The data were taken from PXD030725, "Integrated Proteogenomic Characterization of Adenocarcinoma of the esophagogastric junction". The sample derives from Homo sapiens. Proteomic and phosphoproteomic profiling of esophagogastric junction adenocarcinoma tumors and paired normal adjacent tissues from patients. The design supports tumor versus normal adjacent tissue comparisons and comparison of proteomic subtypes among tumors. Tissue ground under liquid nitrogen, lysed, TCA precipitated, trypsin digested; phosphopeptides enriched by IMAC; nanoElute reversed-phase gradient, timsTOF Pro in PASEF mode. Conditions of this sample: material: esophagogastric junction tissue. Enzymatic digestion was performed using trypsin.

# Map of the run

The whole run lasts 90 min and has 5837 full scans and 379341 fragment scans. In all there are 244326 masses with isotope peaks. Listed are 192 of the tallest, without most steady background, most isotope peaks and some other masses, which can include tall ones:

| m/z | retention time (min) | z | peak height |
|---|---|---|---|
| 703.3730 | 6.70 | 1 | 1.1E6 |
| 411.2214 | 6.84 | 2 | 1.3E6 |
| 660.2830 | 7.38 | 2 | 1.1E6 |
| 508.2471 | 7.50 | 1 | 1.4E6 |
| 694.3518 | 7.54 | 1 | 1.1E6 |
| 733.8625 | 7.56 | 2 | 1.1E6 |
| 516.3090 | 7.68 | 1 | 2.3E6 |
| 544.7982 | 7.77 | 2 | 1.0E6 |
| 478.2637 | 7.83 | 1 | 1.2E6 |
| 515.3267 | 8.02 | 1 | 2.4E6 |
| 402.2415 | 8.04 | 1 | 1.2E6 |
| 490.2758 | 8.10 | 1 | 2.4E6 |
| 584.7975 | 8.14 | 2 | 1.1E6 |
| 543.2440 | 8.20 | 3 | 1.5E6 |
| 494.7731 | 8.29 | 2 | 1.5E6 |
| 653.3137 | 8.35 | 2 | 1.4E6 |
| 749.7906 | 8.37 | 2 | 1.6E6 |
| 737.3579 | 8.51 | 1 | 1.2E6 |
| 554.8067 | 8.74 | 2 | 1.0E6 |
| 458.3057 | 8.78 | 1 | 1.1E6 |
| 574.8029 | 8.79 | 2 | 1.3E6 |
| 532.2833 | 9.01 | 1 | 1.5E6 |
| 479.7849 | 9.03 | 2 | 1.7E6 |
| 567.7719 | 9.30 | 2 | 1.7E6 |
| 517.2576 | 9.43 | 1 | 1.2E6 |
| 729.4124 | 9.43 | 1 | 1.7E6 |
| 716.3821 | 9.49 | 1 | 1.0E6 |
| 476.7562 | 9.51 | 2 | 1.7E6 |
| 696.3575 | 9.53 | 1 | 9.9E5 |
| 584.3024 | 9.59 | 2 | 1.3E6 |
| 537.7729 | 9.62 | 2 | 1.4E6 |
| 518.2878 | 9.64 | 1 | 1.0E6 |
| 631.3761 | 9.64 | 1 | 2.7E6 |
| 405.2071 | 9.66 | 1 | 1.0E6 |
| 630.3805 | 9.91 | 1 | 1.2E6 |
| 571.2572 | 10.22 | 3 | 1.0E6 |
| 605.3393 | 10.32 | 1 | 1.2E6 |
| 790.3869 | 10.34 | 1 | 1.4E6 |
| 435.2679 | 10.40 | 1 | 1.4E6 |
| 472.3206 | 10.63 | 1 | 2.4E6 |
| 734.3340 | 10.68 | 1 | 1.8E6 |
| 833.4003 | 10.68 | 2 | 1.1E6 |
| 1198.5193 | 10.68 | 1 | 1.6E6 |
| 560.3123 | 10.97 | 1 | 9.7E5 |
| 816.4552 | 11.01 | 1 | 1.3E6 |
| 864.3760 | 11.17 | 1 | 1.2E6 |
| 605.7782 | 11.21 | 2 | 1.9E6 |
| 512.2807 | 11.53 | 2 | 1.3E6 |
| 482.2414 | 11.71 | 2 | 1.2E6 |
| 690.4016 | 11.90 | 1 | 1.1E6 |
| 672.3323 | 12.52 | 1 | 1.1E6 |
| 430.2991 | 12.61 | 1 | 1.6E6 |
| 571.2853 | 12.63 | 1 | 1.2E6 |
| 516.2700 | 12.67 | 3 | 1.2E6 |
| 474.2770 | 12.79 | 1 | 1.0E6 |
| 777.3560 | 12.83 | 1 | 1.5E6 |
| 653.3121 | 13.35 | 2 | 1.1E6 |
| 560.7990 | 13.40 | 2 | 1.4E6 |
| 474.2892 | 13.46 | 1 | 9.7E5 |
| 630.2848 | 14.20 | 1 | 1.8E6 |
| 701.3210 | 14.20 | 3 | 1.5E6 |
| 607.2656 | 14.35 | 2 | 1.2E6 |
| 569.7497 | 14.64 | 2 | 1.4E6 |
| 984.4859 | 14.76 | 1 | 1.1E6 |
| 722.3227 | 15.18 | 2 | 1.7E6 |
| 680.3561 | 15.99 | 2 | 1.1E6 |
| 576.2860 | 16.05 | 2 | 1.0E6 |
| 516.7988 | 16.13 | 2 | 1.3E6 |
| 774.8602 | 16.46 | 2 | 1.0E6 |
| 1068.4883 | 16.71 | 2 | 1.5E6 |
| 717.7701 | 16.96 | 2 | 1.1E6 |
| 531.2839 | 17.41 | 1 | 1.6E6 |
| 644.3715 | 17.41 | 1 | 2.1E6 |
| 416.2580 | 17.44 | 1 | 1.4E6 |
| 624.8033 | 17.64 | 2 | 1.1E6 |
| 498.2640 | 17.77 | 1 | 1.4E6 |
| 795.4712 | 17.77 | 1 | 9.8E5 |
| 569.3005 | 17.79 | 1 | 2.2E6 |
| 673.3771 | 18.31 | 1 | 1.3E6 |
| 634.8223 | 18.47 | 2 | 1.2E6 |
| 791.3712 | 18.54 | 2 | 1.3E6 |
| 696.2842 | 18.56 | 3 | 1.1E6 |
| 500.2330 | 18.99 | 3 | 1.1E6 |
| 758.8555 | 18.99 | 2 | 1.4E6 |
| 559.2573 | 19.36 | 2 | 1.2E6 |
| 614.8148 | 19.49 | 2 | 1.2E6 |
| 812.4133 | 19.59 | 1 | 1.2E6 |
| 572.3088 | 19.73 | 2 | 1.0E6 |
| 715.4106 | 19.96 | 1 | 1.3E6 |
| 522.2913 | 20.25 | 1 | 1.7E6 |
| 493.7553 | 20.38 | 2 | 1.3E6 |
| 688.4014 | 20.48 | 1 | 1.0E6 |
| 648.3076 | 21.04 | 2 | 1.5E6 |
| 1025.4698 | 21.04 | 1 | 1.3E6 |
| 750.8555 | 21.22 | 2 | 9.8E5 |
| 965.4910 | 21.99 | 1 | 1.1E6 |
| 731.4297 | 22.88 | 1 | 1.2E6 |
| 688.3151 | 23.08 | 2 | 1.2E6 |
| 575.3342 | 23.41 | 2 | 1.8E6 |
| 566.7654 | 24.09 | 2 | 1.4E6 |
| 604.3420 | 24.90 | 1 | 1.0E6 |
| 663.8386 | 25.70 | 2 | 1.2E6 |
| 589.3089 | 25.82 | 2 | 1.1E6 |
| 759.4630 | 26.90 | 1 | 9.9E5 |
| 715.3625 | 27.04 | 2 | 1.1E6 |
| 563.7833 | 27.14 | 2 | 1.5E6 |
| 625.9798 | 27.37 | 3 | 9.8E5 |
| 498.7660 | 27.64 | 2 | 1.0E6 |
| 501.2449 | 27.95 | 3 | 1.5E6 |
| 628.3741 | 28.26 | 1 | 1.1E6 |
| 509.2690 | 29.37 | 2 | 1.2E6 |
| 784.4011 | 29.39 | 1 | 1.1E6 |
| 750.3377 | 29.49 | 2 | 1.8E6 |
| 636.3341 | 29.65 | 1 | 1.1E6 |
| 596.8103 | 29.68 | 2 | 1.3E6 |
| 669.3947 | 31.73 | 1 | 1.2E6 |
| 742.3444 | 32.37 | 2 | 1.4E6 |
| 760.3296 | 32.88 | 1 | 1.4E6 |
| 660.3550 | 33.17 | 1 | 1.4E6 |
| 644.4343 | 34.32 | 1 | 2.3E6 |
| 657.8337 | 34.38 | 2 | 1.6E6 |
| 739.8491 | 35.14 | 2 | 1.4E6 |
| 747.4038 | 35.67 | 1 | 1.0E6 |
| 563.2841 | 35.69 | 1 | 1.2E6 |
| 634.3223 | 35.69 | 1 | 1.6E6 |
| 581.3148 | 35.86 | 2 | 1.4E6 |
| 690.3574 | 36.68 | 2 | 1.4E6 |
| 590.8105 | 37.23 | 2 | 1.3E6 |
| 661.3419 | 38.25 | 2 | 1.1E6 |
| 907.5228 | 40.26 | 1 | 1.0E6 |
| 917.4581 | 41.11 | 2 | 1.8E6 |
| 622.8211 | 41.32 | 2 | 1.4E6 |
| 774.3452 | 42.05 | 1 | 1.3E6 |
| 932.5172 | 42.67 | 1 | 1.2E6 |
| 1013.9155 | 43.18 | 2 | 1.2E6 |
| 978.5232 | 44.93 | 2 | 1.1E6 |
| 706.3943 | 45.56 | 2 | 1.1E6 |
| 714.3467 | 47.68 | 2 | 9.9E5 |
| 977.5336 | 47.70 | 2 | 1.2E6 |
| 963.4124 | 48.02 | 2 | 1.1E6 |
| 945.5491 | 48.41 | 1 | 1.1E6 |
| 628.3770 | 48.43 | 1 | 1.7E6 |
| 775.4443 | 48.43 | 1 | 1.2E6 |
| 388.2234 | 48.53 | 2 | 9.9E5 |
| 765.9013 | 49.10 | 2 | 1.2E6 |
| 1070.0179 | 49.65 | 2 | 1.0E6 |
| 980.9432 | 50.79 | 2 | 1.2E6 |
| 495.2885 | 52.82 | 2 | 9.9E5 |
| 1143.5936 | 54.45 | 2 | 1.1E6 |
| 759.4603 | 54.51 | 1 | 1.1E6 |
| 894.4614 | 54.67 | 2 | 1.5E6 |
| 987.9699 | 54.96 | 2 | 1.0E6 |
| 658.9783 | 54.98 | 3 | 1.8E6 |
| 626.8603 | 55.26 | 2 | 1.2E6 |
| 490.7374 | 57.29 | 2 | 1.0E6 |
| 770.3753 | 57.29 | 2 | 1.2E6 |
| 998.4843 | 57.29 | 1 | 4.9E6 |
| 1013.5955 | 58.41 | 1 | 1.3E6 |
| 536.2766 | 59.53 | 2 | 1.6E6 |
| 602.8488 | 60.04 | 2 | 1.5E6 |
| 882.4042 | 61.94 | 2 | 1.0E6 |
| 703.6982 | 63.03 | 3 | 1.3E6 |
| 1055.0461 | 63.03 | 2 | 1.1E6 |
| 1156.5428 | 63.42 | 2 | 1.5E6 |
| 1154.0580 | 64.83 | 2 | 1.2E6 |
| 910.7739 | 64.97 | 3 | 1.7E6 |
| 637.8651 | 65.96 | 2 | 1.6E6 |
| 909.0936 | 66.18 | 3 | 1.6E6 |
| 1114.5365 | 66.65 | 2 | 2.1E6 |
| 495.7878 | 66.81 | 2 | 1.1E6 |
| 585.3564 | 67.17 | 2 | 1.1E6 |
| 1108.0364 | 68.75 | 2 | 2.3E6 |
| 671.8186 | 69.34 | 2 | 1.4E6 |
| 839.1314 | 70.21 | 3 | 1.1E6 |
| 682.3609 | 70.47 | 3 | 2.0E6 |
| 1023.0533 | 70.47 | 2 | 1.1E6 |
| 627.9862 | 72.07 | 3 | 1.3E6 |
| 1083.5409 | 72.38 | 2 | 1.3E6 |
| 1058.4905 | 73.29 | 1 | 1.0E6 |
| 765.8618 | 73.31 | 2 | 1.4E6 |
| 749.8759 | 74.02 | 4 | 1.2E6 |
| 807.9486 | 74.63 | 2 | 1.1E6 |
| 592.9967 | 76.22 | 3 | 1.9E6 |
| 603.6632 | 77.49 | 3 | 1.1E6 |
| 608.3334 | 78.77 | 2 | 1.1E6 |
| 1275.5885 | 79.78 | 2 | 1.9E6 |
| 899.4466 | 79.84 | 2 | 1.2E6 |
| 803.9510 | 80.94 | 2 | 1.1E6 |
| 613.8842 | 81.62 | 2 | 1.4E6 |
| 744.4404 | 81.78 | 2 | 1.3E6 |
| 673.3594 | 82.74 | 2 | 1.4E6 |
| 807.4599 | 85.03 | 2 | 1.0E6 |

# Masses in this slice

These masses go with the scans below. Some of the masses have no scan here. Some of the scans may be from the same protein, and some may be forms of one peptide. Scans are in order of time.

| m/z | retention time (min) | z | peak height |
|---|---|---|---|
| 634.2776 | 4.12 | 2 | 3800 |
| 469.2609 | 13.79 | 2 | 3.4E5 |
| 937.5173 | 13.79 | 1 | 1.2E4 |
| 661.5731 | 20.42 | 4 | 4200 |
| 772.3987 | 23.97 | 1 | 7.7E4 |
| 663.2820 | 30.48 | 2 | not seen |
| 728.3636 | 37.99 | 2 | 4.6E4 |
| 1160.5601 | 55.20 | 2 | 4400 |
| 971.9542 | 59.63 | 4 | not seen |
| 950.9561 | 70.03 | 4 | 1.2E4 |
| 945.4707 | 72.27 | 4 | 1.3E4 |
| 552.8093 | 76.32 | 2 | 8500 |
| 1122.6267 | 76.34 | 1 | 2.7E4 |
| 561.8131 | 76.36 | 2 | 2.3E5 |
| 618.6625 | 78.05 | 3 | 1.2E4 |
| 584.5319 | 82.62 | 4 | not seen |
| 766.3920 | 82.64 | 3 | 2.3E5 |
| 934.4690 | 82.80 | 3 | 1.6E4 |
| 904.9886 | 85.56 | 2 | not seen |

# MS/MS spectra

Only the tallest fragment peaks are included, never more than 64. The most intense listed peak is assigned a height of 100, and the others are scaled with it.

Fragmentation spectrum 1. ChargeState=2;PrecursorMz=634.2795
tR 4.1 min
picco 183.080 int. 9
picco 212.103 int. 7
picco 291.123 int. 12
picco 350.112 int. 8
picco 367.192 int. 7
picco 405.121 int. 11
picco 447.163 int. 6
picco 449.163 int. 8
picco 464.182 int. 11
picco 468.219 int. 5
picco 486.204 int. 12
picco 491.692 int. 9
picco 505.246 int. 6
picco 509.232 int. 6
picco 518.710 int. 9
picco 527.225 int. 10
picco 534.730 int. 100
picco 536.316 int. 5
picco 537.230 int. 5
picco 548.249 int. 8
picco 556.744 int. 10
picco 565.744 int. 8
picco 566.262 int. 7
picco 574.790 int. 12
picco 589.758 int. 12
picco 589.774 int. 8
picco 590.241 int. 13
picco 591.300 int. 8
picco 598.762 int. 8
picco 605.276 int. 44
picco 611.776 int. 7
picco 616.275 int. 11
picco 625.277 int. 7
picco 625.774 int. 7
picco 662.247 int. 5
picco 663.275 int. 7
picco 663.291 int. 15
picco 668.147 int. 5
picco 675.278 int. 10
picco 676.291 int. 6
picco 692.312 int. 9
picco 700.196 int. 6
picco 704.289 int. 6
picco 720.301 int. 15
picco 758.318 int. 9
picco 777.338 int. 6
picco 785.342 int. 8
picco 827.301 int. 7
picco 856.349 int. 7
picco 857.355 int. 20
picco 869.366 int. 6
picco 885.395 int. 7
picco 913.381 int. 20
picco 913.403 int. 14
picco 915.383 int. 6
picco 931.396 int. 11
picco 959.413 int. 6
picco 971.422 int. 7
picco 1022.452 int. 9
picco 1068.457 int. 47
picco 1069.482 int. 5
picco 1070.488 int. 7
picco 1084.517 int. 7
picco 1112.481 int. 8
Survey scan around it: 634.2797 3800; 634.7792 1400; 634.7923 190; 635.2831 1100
Annotated peaks: 605.276: y5, 720.301: y6, 857.355: y7, 486.204: y8++, 1068.457: y9, 534.730: y9++, 598.762: y10++, 548.249: b5, 663.291: b6, 1112.481: b10, 556.744: b10++, 589.758: y10-H2O++, 590.241: y10-NH3++, 625.277: p-H2O++, 625.774: p-NH3++, 212.103: int. PN, 675.278: int. PNHDPN
Best match: AQPNHDPNTHH
Certainty: 99%

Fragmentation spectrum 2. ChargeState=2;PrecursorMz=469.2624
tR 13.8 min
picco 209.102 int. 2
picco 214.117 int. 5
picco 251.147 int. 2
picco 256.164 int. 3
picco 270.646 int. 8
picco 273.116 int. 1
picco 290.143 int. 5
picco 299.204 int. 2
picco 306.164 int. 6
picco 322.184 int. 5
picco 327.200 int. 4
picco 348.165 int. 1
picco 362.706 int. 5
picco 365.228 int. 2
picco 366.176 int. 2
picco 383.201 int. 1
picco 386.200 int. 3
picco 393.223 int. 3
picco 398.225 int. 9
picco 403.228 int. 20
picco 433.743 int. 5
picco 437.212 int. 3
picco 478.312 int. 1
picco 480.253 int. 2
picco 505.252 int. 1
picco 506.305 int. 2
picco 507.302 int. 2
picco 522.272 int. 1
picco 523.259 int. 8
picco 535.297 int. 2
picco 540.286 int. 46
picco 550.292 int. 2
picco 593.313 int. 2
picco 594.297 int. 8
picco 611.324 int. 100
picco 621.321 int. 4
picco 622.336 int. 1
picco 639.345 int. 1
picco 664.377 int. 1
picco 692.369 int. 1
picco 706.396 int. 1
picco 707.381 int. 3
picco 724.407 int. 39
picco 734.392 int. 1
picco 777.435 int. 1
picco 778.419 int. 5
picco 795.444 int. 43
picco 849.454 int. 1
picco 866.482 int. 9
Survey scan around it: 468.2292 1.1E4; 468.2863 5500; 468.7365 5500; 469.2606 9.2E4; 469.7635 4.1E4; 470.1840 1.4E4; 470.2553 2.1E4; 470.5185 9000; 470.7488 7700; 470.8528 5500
Annotated peaks: 290.143: y2, 403.228: y3, 540.286: y4, 270.646: y4++, 611.324: y5, 306.164: y5++, 724.407: y6, 362.706: y6++, 795.444: y7, 398.225: y7++, 866.482: y8, 433.743: y8++, 214.117: b3, 327.200: b4, 535.297: b6, 273.116: y2-NH3, 386.200: y3-NH3, 522.272: y4-H2O, 523.259: y4-NH3, 593.313: y5-H2O, 594.297: y5-NH3, 706.396: y6-H2O, 707.381: y6-NH3, 777.435: y7-H2O, 778.419: y7-NH3, 849.454: y8-NH3, 299.204: a4, 507.302: a6, 209.102: int. AH, 251.147: int. HL, 256.164: int. AAL, 322.184: int. LAH, 366.176: int. HLD, 393.223: int. ALAH, 437.212: int. AHLD
Best match: AAALAHLDR
Certainty: 99%

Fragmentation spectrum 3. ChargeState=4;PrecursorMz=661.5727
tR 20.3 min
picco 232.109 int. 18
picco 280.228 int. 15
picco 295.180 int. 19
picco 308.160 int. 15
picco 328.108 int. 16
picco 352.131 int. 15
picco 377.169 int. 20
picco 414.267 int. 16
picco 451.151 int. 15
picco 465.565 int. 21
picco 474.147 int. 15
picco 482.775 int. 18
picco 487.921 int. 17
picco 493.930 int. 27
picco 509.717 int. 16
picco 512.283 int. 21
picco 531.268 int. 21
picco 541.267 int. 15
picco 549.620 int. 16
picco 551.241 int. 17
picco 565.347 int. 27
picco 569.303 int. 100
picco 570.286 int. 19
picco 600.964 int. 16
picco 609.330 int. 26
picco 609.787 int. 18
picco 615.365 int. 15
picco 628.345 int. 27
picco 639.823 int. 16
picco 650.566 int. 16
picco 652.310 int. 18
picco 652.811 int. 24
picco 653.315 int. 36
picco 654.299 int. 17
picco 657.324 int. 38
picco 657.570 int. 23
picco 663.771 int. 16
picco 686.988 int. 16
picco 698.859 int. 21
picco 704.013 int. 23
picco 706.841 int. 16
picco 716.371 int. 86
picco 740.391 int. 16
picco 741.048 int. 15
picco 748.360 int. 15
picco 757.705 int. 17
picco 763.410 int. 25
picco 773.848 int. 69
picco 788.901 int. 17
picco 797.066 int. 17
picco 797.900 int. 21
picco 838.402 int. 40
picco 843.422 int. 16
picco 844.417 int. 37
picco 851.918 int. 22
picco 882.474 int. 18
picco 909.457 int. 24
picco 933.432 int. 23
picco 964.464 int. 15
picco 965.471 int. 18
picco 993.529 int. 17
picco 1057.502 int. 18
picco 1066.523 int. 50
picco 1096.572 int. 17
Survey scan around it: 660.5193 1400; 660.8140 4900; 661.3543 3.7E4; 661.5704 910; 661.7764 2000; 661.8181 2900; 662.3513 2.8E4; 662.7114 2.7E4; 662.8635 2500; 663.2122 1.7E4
Annotated peaks: 512.283: y4, 569.303: y5, 716.371: y6, 844.417: y7, 704.013: y18+++, 706.841: b12++, 763.410: b13++, 843.422: b14++, 964.464: b16++, 1066.523: b18++, 551.241: y9-NH3++, 1057.502: b18-H2O++, 657.324: p-NH3++++, 565.347: int. PNKPK, 657.570: p-NH3++++ iso1
Best match: EEFKPNKPKPC(cam)GLC(cam)NQFGHEVK
Certainty: 90%

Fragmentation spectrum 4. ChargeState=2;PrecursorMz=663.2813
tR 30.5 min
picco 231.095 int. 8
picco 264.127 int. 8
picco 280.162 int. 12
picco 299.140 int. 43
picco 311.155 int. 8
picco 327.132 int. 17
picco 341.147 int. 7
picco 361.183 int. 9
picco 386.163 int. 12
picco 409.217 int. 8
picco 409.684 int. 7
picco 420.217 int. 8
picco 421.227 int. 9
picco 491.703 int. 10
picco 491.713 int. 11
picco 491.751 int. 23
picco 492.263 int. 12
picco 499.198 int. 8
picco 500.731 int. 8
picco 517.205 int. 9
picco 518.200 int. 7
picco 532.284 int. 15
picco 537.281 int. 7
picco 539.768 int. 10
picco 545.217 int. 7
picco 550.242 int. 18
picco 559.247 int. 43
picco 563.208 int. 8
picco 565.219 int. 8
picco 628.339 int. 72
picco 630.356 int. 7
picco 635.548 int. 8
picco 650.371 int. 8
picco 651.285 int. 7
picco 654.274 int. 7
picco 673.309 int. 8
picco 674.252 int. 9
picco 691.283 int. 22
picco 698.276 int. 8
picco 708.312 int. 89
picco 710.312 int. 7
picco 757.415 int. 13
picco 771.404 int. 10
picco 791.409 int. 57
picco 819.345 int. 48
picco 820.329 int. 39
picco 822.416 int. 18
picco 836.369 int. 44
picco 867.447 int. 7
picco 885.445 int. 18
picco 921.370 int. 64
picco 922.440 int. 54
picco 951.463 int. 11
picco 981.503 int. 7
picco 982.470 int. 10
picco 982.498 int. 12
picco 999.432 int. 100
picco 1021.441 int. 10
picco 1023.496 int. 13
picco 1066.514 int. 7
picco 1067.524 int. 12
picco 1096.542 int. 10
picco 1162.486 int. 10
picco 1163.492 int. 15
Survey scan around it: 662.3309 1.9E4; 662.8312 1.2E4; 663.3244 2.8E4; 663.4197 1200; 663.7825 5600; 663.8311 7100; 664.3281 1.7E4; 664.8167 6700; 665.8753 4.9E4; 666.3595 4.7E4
Annotated peaks: 420.217: y3, 651.285: y5, 708.312: y6, 836.369: y7, 999.432: y8, 1162.486: y9, 327.132: b2, 691.283: y6-NH3, 819.345: y7-NH3, 409.684: y7-H2O++, 491.713: y8-NH3++, 299.140: a2, 654.274: p-H2O++
Best match: YYYQGC(cam)ASWK
Certainty: 99%

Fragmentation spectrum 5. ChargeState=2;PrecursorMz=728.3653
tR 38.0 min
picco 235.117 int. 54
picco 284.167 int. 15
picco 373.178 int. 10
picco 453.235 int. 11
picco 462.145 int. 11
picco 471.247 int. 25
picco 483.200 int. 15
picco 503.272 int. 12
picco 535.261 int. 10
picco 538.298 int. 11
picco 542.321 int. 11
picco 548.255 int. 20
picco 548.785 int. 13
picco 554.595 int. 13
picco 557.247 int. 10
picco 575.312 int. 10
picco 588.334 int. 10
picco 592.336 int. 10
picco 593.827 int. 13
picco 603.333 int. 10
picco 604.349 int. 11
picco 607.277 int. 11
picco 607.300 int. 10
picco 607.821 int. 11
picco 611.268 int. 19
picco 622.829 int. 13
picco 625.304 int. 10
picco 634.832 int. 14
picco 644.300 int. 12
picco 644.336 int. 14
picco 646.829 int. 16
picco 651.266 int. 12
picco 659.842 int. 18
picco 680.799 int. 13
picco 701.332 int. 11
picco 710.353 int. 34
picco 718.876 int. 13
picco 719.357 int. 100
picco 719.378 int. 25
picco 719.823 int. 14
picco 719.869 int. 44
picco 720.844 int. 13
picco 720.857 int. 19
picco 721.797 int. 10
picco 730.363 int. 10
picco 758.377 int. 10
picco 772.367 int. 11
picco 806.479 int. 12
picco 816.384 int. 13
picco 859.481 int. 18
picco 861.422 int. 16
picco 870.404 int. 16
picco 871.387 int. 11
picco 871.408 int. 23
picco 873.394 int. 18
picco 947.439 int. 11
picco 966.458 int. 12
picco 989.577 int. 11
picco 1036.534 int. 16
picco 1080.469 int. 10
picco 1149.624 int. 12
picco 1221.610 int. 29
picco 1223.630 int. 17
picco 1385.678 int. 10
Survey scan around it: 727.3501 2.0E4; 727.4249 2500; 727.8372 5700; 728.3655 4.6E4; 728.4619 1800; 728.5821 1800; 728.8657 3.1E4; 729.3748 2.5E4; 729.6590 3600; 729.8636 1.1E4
Annotated peaks: 1036.534: y9, 1221.610: y11, 659.842: y12++, 235.117: b2, 730.363: b7-H2O, 719.357: p-H2O++, 719.869: p-NH3++
Best match: HPGQSQLFADLSR
Certainty: 50%
Other possibilities: other, 50%

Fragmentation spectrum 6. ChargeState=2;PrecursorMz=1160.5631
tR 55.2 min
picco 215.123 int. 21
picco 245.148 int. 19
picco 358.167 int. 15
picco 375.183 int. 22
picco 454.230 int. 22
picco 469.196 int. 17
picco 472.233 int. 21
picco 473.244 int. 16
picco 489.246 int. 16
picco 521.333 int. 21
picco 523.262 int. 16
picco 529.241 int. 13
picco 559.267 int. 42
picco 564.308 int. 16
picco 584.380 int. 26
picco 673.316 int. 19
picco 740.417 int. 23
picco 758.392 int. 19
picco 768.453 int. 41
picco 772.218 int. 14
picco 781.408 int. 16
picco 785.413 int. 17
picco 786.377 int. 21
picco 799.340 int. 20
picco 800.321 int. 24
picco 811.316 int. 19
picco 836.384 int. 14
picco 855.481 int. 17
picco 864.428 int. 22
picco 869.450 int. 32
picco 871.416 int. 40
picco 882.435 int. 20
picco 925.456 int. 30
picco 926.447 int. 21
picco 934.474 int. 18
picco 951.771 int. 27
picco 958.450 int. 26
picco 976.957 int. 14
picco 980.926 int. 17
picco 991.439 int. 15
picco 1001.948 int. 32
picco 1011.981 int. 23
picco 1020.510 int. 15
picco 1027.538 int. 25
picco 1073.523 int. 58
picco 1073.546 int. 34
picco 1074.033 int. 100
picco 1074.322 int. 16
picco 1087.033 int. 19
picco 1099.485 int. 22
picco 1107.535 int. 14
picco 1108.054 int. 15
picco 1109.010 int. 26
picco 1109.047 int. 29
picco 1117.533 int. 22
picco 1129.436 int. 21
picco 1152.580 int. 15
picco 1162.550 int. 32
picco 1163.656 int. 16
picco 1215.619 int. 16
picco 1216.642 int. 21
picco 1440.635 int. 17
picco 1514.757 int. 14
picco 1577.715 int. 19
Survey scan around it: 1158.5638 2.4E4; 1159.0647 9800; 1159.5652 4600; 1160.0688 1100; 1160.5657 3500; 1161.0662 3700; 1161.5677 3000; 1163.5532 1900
Annotated peaks: 584.380: y6, 768.453: y8, 855.481: y9, 1027.538: y11, 1215.619: y13, 1073.546: y22++, 472.233: b5, 559.267: b6, 871.416: b9, 958.450: b10, 1108.054: y23-H2O++, 454.230: b5-H2O
Best match: SSPSISPNTSFTSDGSPSPLGGIK
Certainty: 90%

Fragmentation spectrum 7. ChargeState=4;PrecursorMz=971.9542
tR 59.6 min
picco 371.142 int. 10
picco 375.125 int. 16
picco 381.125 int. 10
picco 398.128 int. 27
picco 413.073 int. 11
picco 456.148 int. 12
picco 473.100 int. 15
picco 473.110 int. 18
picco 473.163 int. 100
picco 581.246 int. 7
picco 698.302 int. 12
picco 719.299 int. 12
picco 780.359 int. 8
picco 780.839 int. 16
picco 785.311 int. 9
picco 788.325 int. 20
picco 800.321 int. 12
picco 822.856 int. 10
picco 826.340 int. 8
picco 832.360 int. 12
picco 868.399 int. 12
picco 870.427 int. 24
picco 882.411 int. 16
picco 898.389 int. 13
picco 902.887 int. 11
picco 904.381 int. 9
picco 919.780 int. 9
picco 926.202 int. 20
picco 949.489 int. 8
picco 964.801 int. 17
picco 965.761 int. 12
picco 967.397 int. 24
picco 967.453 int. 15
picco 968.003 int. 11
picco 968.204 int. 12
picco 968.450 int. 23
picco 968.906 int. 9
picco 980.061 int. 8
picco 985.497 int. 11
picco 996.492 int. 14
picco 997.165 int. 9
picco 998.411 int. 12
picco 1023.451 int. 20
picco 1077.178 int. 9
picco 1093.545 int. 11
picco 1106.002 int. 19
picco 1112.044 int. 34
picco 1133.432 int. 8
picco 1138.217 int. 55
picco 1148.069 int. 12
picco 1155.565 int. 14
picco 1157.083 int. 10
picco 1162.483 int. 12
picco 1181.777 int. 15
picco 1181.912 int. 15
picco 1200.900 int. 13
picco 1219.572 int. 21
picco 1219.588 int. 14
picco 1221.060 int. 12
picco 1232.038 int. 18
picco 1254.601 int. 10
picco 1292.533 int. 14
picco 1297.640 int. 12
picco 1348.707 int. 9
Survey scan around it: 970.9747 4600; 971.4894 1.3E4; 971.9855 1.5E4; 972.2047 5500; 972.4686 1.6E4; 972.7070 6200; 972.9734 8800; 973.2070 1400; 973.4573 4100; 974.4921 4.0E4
Annotated peaks: 1112.044: y20++, 1155.565: y21++, 996.492: y27+++, 1138.217: y31+++, 473.163: b6, 785.311: b9, 898.389: b10, 1292.533: b13, 1023.451: b21++, 822.856: b17-H2O++, 967.453: p-H2O++++
Best match: GGDGGEPSQLPHC(cam)PSVSPSAQPWTHPGQSQLFADLSR
Certainty: 60%
Other possibilities: other, 40%

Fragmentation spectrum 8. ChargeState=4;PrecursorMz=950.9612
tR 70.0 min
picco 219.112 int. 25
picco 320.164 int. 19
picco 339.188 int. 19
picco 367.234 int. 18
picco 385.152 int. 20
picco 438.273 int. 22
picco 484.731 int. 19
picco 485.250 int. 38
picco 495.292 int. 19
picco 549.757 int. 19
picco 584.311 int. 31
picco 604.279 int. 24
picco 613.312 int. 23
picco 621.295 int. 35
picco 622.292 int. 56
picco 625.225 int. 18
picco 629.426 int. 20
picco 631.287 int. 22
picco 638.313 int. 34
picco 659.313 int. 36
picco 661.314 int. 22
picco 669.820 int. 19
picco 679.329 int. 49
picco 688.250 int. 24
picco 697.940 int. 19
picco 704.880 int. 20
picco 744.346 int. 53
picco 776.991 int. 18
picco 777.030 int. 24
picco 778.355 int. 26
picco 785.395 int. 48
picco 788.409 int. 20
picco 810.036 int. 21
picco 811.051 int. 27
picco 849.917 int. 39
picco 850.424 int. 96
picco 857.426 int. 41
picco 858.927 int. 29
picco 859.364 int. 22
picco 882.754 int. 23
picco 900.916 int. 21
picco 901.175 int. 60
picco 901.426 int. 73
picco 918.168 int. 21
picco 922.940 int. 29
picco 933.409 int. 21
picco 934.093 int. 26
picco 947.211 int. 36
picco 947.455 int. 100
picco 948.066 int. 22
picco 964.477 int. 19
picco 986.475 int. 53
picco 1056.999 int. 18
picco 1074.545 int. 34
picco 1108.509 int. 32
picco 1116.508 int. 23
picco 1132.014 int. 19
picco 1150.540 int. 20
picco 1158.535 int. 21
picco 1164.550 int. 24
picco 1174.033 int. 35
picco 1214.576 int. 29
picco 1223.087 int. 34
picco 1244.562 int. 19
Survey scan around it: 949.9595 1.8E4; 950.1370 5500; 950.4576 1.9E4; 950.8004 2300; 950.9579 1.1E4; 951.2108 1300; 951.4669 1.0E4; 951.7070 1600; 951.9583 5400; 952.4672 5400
Annotated peaks: 584.311: y5, 744.346: y6, 857.426: y7, 986.475: y8, 622.292: y10++, 1164.550: y20++, 659.313: b6, 901.426: b8, 1158.535: b10, 1223.087: b22++, 484.731: y8-H2O++, 549.757: y9-NH3++, 669.820: y11-H2O++, 621.295: b11-H2O++, 785.395: b14-NH3++, 1214.576: b22-NH3++
Best match: ISHSYAEIEQTITLDHSEGFSVLQEELC(cam)TAQHK
Certainty: 90%

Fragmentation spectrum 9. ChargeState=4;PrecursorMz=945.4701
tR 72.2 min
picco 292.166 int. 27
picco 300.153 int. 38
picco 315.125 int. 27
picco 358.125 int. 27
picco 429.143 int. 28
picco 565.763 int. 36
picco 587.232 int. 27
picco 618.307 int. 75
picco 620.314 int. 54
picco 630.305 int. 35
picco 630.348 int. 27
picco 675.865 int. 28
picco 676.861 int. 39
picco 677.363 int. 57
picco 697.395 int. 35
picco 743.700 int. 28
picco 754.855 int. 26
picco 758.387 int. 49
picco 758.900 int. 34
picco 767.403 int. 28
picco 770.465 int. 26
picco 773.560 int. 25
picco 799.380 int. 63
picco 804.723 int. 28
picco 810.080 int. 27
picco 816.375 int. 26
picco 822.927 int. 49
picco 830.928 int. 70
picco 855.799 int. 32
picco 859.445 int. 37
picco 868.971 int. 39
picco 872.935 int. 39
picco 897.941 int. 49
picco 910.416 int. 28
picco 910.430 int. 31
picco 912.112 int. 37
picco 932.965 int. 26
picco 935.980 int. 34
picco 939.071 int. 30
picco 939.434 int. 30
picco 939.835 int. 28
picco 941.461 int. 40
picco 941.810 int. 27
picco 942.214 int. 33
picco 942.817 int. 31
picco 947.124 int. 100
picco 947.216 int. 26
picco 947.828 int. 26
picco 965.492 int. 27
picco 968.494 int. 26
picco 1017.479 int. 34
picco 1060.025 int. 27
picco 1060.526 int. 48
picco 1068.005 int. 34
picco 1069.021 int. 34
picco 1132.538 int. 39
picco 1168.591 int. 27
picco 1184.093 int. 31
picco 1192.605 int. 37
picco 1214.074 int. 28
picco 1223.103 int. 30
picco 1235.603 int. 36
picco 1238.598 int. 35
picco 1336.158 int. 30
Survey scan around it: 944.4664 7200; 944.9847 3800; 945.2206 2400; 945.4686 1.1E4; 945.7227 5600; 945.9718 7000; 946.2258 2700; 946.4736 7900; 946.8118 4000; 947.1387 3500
Annotated peaks: 799.380: y7, 1235.603: y11, 618.307: y11++, 1017.479: y19++, 1068.005: y20++, 965.492: y26+++, 1168.591: y31+++, 620.314: b10++, 676.861: b11++, 758.387: b12++, 872.935: b14++, 630.305: b16+++, 1060.025: b18++, 935.980: b16-H2O++, 1214.074: b21-NH3++, 677.363: b11++ iso1, 1060.526: b18++ iso1
Best match: HHPLHDFILELYQTGSTEPVEVPPELC(cam)HGIQGK via the M+1 peak
Certainty: 35%
Other possibilities: HHPLHDFILELYQ(deam)TGSTEPVEVPPELC(cam)HGIQGK, 10%; other, 55%
A deamidated peptide is hard to tell from a heavier isotope of the unmodified one.

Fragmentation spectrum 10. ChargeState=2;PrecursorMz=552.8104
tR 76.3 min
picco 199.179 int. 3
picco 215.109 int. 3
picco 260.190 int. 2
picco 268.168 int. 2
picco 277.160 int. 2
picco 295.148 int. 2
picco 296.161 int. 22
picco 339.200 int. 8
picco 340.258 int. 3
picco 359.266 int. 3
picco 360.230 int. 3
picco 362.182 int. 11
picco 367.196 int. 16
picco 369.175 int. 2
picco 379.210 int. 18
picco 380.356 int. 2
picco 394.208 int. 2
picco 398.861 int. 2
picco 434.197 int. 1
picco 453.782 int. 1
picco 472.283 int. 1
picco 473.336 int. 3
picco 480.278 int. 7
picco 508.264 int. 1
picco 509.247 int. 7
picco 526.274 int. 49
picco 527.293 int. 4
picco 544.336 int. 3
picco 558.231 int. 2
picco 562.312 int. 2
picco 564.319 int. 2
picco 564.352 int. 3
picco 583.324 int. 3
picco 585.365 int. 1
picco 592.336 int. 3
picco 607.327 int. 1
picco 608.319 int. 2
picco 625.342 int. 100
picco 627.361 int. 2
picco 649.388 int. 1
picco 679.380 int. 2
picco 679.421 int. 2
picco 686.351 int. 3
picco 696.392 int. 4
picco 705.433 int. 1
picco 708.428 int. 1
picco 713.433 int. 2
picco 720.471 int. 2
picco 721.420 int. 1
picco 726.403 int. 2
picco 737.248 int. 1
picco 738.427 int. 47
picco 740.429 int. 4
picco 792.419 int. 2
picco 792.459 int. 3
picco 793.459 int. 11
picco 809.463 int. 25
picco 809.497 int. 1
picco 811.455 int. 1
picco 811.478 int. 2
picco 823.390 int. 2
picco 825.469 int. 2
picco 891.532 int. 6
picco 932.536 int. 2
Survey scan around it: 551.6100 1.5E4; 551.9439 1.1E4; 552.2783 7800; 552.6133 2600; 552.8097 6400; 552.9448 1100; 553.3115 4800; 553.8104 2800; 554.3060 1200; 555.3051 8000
Annotated peaks: 379.210: y3, 526.274: y4, 625.342: y5, 738.427: y6, 809.463: y7, 296.161: b3, 367.196: b4, 480.278: b5, 362.182: y3-NH3, 508.264: y4-H2O, 509.247: y4-NH3, 608.319: y5-NH3, 268.168: a3, 339.200: a4, 394.208: int. VFF
Best match: (pyro)-EALAIVFFGR
Certainty: 75%
Other possibilities: other, 25%

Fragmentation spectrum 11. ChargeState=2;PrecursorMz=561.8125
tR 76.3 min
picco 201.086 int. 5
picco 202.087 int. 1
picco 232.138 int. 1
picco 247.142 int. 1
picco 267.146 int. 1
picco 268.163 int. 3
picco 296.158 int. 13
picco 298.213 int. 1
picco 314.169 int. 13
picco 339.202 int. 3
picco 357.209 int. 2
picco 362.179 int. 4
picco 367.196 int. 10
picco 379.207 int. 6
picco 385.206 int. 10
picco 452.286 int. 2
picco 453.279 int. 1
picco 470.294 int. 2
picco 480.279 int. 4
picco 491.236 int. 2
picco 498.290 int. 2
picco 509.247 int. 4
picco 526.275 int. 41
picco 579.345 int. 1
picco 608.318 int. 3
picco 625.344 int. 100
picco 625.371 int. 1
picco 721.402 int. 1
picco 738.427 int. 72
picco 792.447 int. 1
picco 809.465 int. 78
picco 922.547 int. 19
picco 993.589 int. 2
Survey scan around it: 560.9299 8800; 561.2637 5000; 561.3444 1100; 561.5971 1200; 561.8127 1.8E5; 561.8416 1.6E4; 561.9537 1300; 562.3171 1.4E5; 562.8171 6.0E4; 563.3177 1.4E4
Annotated peaks: 232.138: y2, 379.207: y3, 526.275: y4, 625.344: y5, 738.427: y6, 809.465: y7, 922.547: y8, 993.589: y9, 201.086: b2, 314.169: b3, 385.206: b4, 498.290: b5, 362.179: y3-NH3, 509.247: y4-NH3, 608.318: y5-NH3, 721.402: y6-NH3, 296.158: b3-H2O, 367.196: b4-H2O, 480.279: b5-H2O, 579.345: b6-H2O, 357.209: a4, 470.294: a5, 247.142: int. VF, 298.213: int. LAI, 202.087: b2 iso1
Best match: EALAIVFFGR
Certainty: 99%

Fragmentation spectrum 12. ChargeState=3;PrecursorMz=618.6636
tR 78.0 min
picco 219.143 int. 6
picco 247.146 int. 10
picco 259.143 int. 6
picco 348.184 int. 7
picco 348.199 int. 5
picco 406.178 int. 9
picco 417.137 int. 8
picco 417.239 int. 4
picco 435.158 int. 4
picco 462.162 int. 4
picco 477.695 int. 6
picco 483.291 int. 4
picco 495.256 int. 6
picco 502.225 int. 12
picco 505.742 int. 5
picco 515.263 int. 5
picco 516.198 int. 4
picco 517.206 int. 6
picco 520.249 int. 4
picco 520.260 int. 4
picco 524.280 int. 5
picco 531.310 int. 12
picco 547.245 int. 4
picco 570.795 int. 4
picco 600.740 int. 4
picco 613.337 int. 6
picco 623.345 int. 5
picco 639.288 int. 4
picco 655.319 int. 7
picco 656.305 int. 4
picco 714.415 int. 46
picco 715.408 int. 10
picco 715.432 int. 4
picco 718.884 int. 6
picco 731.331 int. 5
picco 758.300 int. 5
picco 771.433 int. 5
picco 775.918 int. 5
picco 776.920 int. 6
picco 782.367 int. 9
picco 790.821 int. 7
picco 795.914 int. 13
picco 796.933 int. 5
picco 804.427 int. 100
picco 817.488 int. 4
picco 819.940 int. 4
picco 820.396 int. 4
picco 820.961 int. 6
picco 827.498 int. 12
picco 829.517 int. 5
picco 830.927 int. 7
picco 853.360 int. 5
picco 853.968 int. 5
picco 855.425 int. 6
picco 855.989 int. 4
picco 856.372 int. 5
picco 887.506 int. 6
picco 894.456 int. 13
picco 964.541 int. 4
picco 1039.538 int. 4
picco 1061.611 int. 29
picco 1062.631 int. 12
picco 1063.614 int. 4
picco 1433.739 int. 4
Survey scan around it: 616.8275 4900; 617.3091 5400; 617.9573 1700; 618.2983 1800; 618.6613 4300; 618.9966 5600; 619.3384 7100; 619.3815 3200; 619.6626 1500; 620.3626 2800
Annotated peaks: 417.239: y3, 714.415: y6, 827.498: y7, 1061.611: y9, 531.310: y9++, 775.918: y13++, 804.427: y14++, 853.968: y15++, 247.146: b2, 570.795: b10++, 795.914: y14-NH3++, 505.742: b9-NH3++
Best match: FVGNDFLPHLPSLEIR
Certainty: 99%

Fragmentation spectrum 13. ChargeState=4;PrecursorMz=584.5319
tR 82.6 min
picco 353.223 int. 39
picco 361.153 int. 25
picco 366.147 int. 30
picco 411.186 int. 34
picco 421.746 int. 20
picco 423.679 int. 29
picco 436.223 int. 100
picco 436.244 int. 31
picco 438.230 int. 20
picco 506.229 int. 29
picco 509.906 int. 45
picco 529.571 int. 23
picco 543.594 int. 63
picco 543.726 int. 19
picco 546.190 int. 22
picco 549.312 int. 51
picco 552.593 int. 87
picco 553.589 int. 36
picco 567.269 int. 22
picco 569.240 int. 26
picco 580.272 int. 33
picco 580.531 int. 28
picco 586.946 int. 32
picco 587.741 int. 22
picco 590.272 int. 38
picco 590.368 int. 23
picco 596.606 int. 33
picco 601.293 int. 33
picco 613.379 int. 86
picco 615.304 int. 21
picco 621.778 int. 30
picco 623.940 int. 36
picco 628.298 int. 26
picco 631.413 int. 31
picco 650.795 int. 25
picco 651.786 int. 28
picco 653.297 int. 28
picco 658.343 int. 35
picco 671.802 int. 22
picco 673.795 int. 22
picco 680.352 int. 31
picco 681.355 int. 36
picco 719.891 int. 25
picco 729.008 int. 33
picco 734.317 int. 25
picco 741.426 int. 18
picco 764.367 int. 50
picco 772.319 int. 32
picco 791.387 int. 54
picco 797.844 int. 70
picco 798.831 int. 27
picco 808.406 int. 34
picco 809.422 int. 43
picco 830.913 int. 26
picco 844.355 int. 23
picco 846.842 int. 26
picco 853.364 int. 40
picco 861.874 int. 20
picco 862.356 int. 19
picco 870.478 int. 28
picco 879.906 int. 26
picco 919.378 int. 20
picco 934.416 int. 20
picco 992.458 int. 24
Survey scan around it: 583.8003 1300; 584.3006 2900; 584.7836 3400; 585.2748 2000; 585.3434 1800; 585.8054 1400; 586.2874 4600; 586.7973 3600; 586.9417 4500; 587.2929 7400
Annotated peaks: 436.223: y3, 549.312: y4, 680.352: y5, 808.406: y6, 651.786: y10++, 797.844: y12++, 861.874: y13++, 353.223: b3, 613.379: b5, 741.426: b6, 870.478: b7, 764.367: b12++, 791.387: y6-NH3, 853.364: y13-NH3++, 580.272: p-NH3++++
Best match: RPVLFQEYLDIDQMIFNR, carrying a calcium ion in place of two protons (+37.947 Da) at an undetermined site
Certainty: 90%

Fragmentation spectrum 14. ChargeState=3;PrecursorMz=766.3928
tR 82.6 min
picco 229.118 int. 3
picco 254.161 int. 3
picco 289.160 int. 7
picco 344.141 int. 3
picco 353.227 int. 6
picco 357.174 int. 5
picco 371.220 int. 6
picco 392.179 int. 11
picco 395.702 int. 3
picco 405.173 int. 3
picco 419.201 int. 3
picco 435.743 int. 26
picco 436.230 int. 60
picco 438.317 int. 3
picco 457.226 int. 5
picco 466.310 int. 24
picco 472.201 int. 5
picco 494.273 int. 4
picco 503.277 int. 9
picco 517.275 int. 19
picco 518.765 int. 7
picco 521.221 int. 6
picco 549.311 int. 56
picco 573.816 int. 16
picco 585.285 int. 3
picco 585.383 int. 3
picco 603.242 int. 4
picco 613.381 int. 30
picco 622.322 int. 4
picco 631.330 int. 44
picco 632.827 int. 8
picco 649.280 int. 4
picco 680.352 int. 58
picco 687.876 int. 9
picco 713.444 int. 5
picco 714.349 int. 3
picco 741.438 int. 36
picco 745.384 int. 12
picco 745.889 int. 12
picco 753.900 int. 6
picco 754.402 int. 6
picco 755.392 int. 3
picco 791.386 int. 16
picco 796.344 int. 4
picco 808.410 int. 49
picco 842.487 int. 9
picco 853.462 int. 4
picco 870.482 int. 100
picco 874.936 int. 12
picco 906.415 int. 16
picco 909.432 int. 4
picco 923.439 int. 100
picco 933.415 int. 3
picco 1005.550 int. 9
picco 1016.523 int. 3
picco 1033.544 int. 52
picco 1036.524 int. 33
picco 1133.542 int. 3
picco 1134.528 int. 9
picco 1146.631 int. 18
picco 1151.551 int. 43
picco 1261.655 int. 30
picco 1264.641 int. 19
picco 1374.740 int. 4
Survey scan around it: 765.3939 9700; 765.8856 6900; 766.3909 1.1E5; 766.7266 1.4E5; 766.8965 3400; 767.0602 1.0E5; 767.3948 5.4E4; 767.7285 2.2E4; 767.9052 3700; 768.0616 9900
Relative to scan 13, this peptide measures about 37.94 Da lighter. Shared peaks include scan 13's b3, b5, b6, b7, y3, y4, y5 and y6. Moved by the same mass, divided by the ion's charge: scan 13's b12++ to 745.384, y10++ to 632.827.
Annotated peaks: 289.160: y2, 436.230: y3, 549.311: y4, 680.352: y5, 808.410: y6, 923.439: y7, 1036.524: y8, 518.765: y8++, 1151.551: y9, 1264.641: y10, 632.827: y10++, 714.349: y11++, 254.161: b2, 353.227: b3, 466.310: b4, 613.381: b5, 741.438: b6, 371.220: b6++, 870.482: b7, 435.743: b7++, 1033.544: b8, 517.275: b8++, 1146.631: b9, 573.816: b9++, 1261.655: b10, 631.330: b10++, 1374.740: b11, 687.876: b11++, 745.384: b12++, 874.936: b14++, 419.201: y3-NH3, 791.386: y6-NH3, 906.415: y7-NH3, 1133.542: y9-H2O, 1134.528: y9-NH3, 853.462: b7-NH3, 1016.523: b8-NH3, 622.322: b10-H2O++, 438.317: a4, 585.383: a5, 713.444: a6, 842.487: a7, 1005.550: a8, 229.118: int. LD, 344.141: int. DID, 357.174: int. IDQ, 392.179: int. YLD, 405.173: int. FQE, 457.226: int. LDID, 472.201: int. DIDQ, 521.221: int. EYLD, 745.889: b12++ iso1
Best match: RPVLFQEYLDIDQMIFNR
Certainty: 99%

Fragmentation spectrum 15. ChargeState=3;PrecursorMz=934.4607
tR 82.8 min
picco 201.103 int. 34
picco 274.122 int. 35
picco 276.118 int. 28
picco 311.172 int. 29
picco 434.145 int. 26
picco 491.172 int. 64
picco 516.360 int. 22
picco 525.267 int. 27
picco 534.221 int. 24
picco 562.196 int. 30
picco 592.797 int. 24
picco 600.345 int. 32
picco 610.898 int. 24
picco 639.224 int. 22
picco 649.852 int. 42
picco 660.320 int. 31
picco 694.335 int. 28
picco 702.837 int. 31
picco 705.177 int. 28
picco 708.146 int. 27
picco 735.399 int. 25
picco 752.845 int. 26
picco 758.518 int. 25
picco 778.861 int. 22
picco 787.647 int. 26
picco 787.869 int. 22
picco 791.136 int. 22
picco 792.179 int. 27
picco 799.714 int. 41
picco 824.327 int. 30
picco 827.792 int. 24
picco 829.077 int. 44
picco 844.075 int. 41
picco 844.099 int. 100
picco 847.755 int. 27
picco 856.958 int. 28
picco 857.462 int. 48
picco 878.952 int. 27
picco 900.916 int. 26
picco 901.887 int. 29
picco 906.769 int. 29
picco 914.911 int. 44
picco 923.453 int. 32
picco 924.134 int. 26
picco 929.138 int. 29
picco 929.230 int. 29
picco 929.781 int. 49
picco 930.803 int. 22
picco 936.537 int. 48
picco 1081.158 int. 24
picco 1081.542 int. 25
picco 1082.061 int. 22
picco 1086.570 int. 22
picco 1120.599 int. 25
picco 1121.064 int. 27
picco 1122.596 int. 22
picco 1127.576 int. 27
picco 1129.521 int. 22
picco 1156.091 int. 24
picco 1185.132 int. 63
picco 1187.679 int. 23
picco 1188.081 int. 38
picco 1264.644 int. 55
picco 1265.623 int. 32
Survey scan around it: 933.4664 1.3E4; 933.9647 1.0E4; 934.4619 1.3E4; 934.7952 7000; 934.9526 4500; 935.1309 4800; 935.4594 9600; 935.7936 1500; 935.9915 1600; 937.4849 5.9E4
Annotated peaks: 649.852: y11++, 856.958: y15++, 1120.599: y20++, 1156.091: y21++, 1264.644: y23++, 274.122: b2, 434.145: b3, 491.172: b4, 857.462: y15++ iso1
Best match: C(cam)LC(cam)GADADLIMLGLATHEPNFTIIR
Certainty: 25%
Other possibilities: other, 75%

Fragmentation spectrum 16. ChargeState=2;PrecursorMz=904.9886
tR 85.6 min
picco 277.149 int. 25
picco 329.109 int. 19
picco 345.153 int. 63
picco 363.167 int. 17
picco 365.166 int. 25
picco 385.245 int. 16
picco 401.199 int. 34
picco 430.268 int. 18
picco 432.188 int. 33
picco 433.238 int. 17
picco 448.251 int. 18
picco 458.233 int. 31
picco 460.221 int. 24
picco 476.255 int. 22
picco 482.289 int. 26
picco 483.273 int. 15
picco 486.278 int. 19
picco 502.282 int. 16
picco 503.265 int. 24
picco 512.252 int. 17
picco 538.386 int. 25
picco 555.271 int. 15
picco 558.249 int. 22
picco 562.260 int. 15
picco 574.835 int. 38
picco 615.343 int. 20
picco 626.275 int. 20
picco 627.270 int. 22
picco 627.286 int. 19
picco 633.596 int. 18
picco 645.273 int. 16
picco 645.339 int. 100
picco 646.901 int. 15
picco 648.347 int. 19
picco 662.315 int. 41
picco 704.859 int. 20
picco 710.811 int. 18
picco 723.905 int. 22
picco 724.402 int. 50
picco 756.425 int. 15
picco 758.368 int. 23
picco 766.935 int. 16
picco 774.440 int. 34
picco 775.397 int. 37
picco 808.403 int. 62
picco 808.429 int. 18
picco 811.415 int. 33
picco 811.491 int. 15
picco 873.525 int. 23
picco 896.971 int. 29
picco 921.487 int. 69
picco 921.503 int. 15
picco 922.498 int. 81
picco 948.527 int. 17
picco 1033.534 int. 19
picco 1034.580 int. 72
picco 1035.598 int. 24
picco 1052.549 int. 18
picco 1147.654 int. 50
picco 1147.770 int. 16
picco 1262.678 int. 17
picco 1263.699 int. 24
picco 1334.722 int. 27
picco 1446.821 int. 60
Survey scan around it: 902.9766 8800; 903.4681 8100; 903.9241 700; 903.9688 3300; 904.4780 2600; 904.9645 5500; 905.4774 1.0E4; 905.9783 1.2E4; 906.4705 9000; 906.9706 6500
Annotated peaks: 482.289: y4, 645.339: y5, 808.403: y6, 921.487: y7, 1034.580: y8, 1147.654: y9, 1262.678: y10, 1446.821: y12, 723.905: y12++, 774.440: y13++, 363.167: b3, 476.255: b4, 662.315: b6, 775.397: b7, 345.153: b3-H2O, 458.233: b4-H2O, 758.368: b7-NH3
Best match: NFTLADILLYYGLHR
Certainty: 99%

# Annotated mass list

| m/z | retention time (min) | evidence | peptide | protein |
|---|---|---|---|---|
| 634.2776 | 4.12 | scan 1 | AQPNHDPNTHH | XRN2 |
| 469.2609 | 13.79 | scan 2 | AAALAHLDR | AOC3 (or a close relative) |
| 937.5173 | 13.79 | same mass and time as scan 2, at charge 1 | AAALAHLDR | AOC3 (or a close relative) |
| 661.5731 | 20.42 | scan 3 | EEFKPNKPKPC(cam)GLC(cam)NQFGHEVK | XRN2 |
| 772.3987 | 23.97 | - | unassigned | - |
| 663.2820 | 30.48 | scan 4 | YYYQGC(cam)ASWK | XRN2 |
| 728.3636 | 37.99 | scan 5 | HPGQSQLFADLSR (only a guess) | AOC3 (or a close relative), if the peptide is right |
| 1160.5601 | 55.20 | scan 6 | SSPSISPNTSFTSDGSPSPLGGIK | XRN2 |
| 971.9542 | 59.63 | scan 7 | GGDGGEPSQLPHC(cam)PSVSPSAQPWTHPGQSQLFADLSR (uncertain) | AOC3, if the peptide is right |
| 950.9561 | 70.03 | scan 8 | ISHSYAEIEQTITLDHSEGFSVLQEELC(cam)TAQHK | ANK2 |
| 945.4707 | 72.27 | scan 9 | HHPLHDFILELYQTGSTEPVEVPPELC(cam)HGIQGK via the M+1 peak (only a guess) | XRN2, if the peptide is right |
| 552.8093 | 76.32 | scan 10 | (pyro)-EALAIVFFGR (uncertain) | AOC3, if the peptide is right |
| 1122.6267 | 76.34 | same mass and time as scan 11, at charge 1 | EALAIVFFGR | AOC3 |
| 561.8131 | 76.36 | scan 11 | EALAIVFFGR | AOC3 |
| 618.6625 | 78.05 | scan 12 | FVGNDFLPHLPSLEIR | XRN2 |
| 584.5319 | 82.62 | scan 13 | RPVLFQEYLDIDQMIFNR with a calcium ion in place of two protons (+37.947 Da); the site is not settled | AOC3 |
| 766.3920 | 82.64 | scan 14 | RPVLFQEYLDIDQMIFNR | AOC3 |
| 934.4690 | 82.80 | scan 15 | C(cam)LC(cam)GADADLIMLGLATHEPNFTIIR (only a guess) | XRN2, if the peptide is right |
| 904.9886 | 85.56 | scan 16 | NFTLADILLYYGLHR | EEF1E1 |

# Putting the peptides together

- Scans 1, 3, 4, 6 and 12: 5 peptides of 5'-3' exoribonuclease 2 (XRN2, Q9H0D6). These scans cover residues 217-227, 253-274, 341-356, 470-493 and 552-561 of its 950 residues. Scans 9 and 15 may belong here too.
- Scans 2, 11, 13 and 14: 3 peptides of Amine oxidase [copper-containing] 3 (AOC3, Q16853). These scans cover residues 107-115, 123-132 and 169-186 of its 763 residues. 1 of the peptides could also come from a close relative. Scans 5, 7 and 10 may belong here too.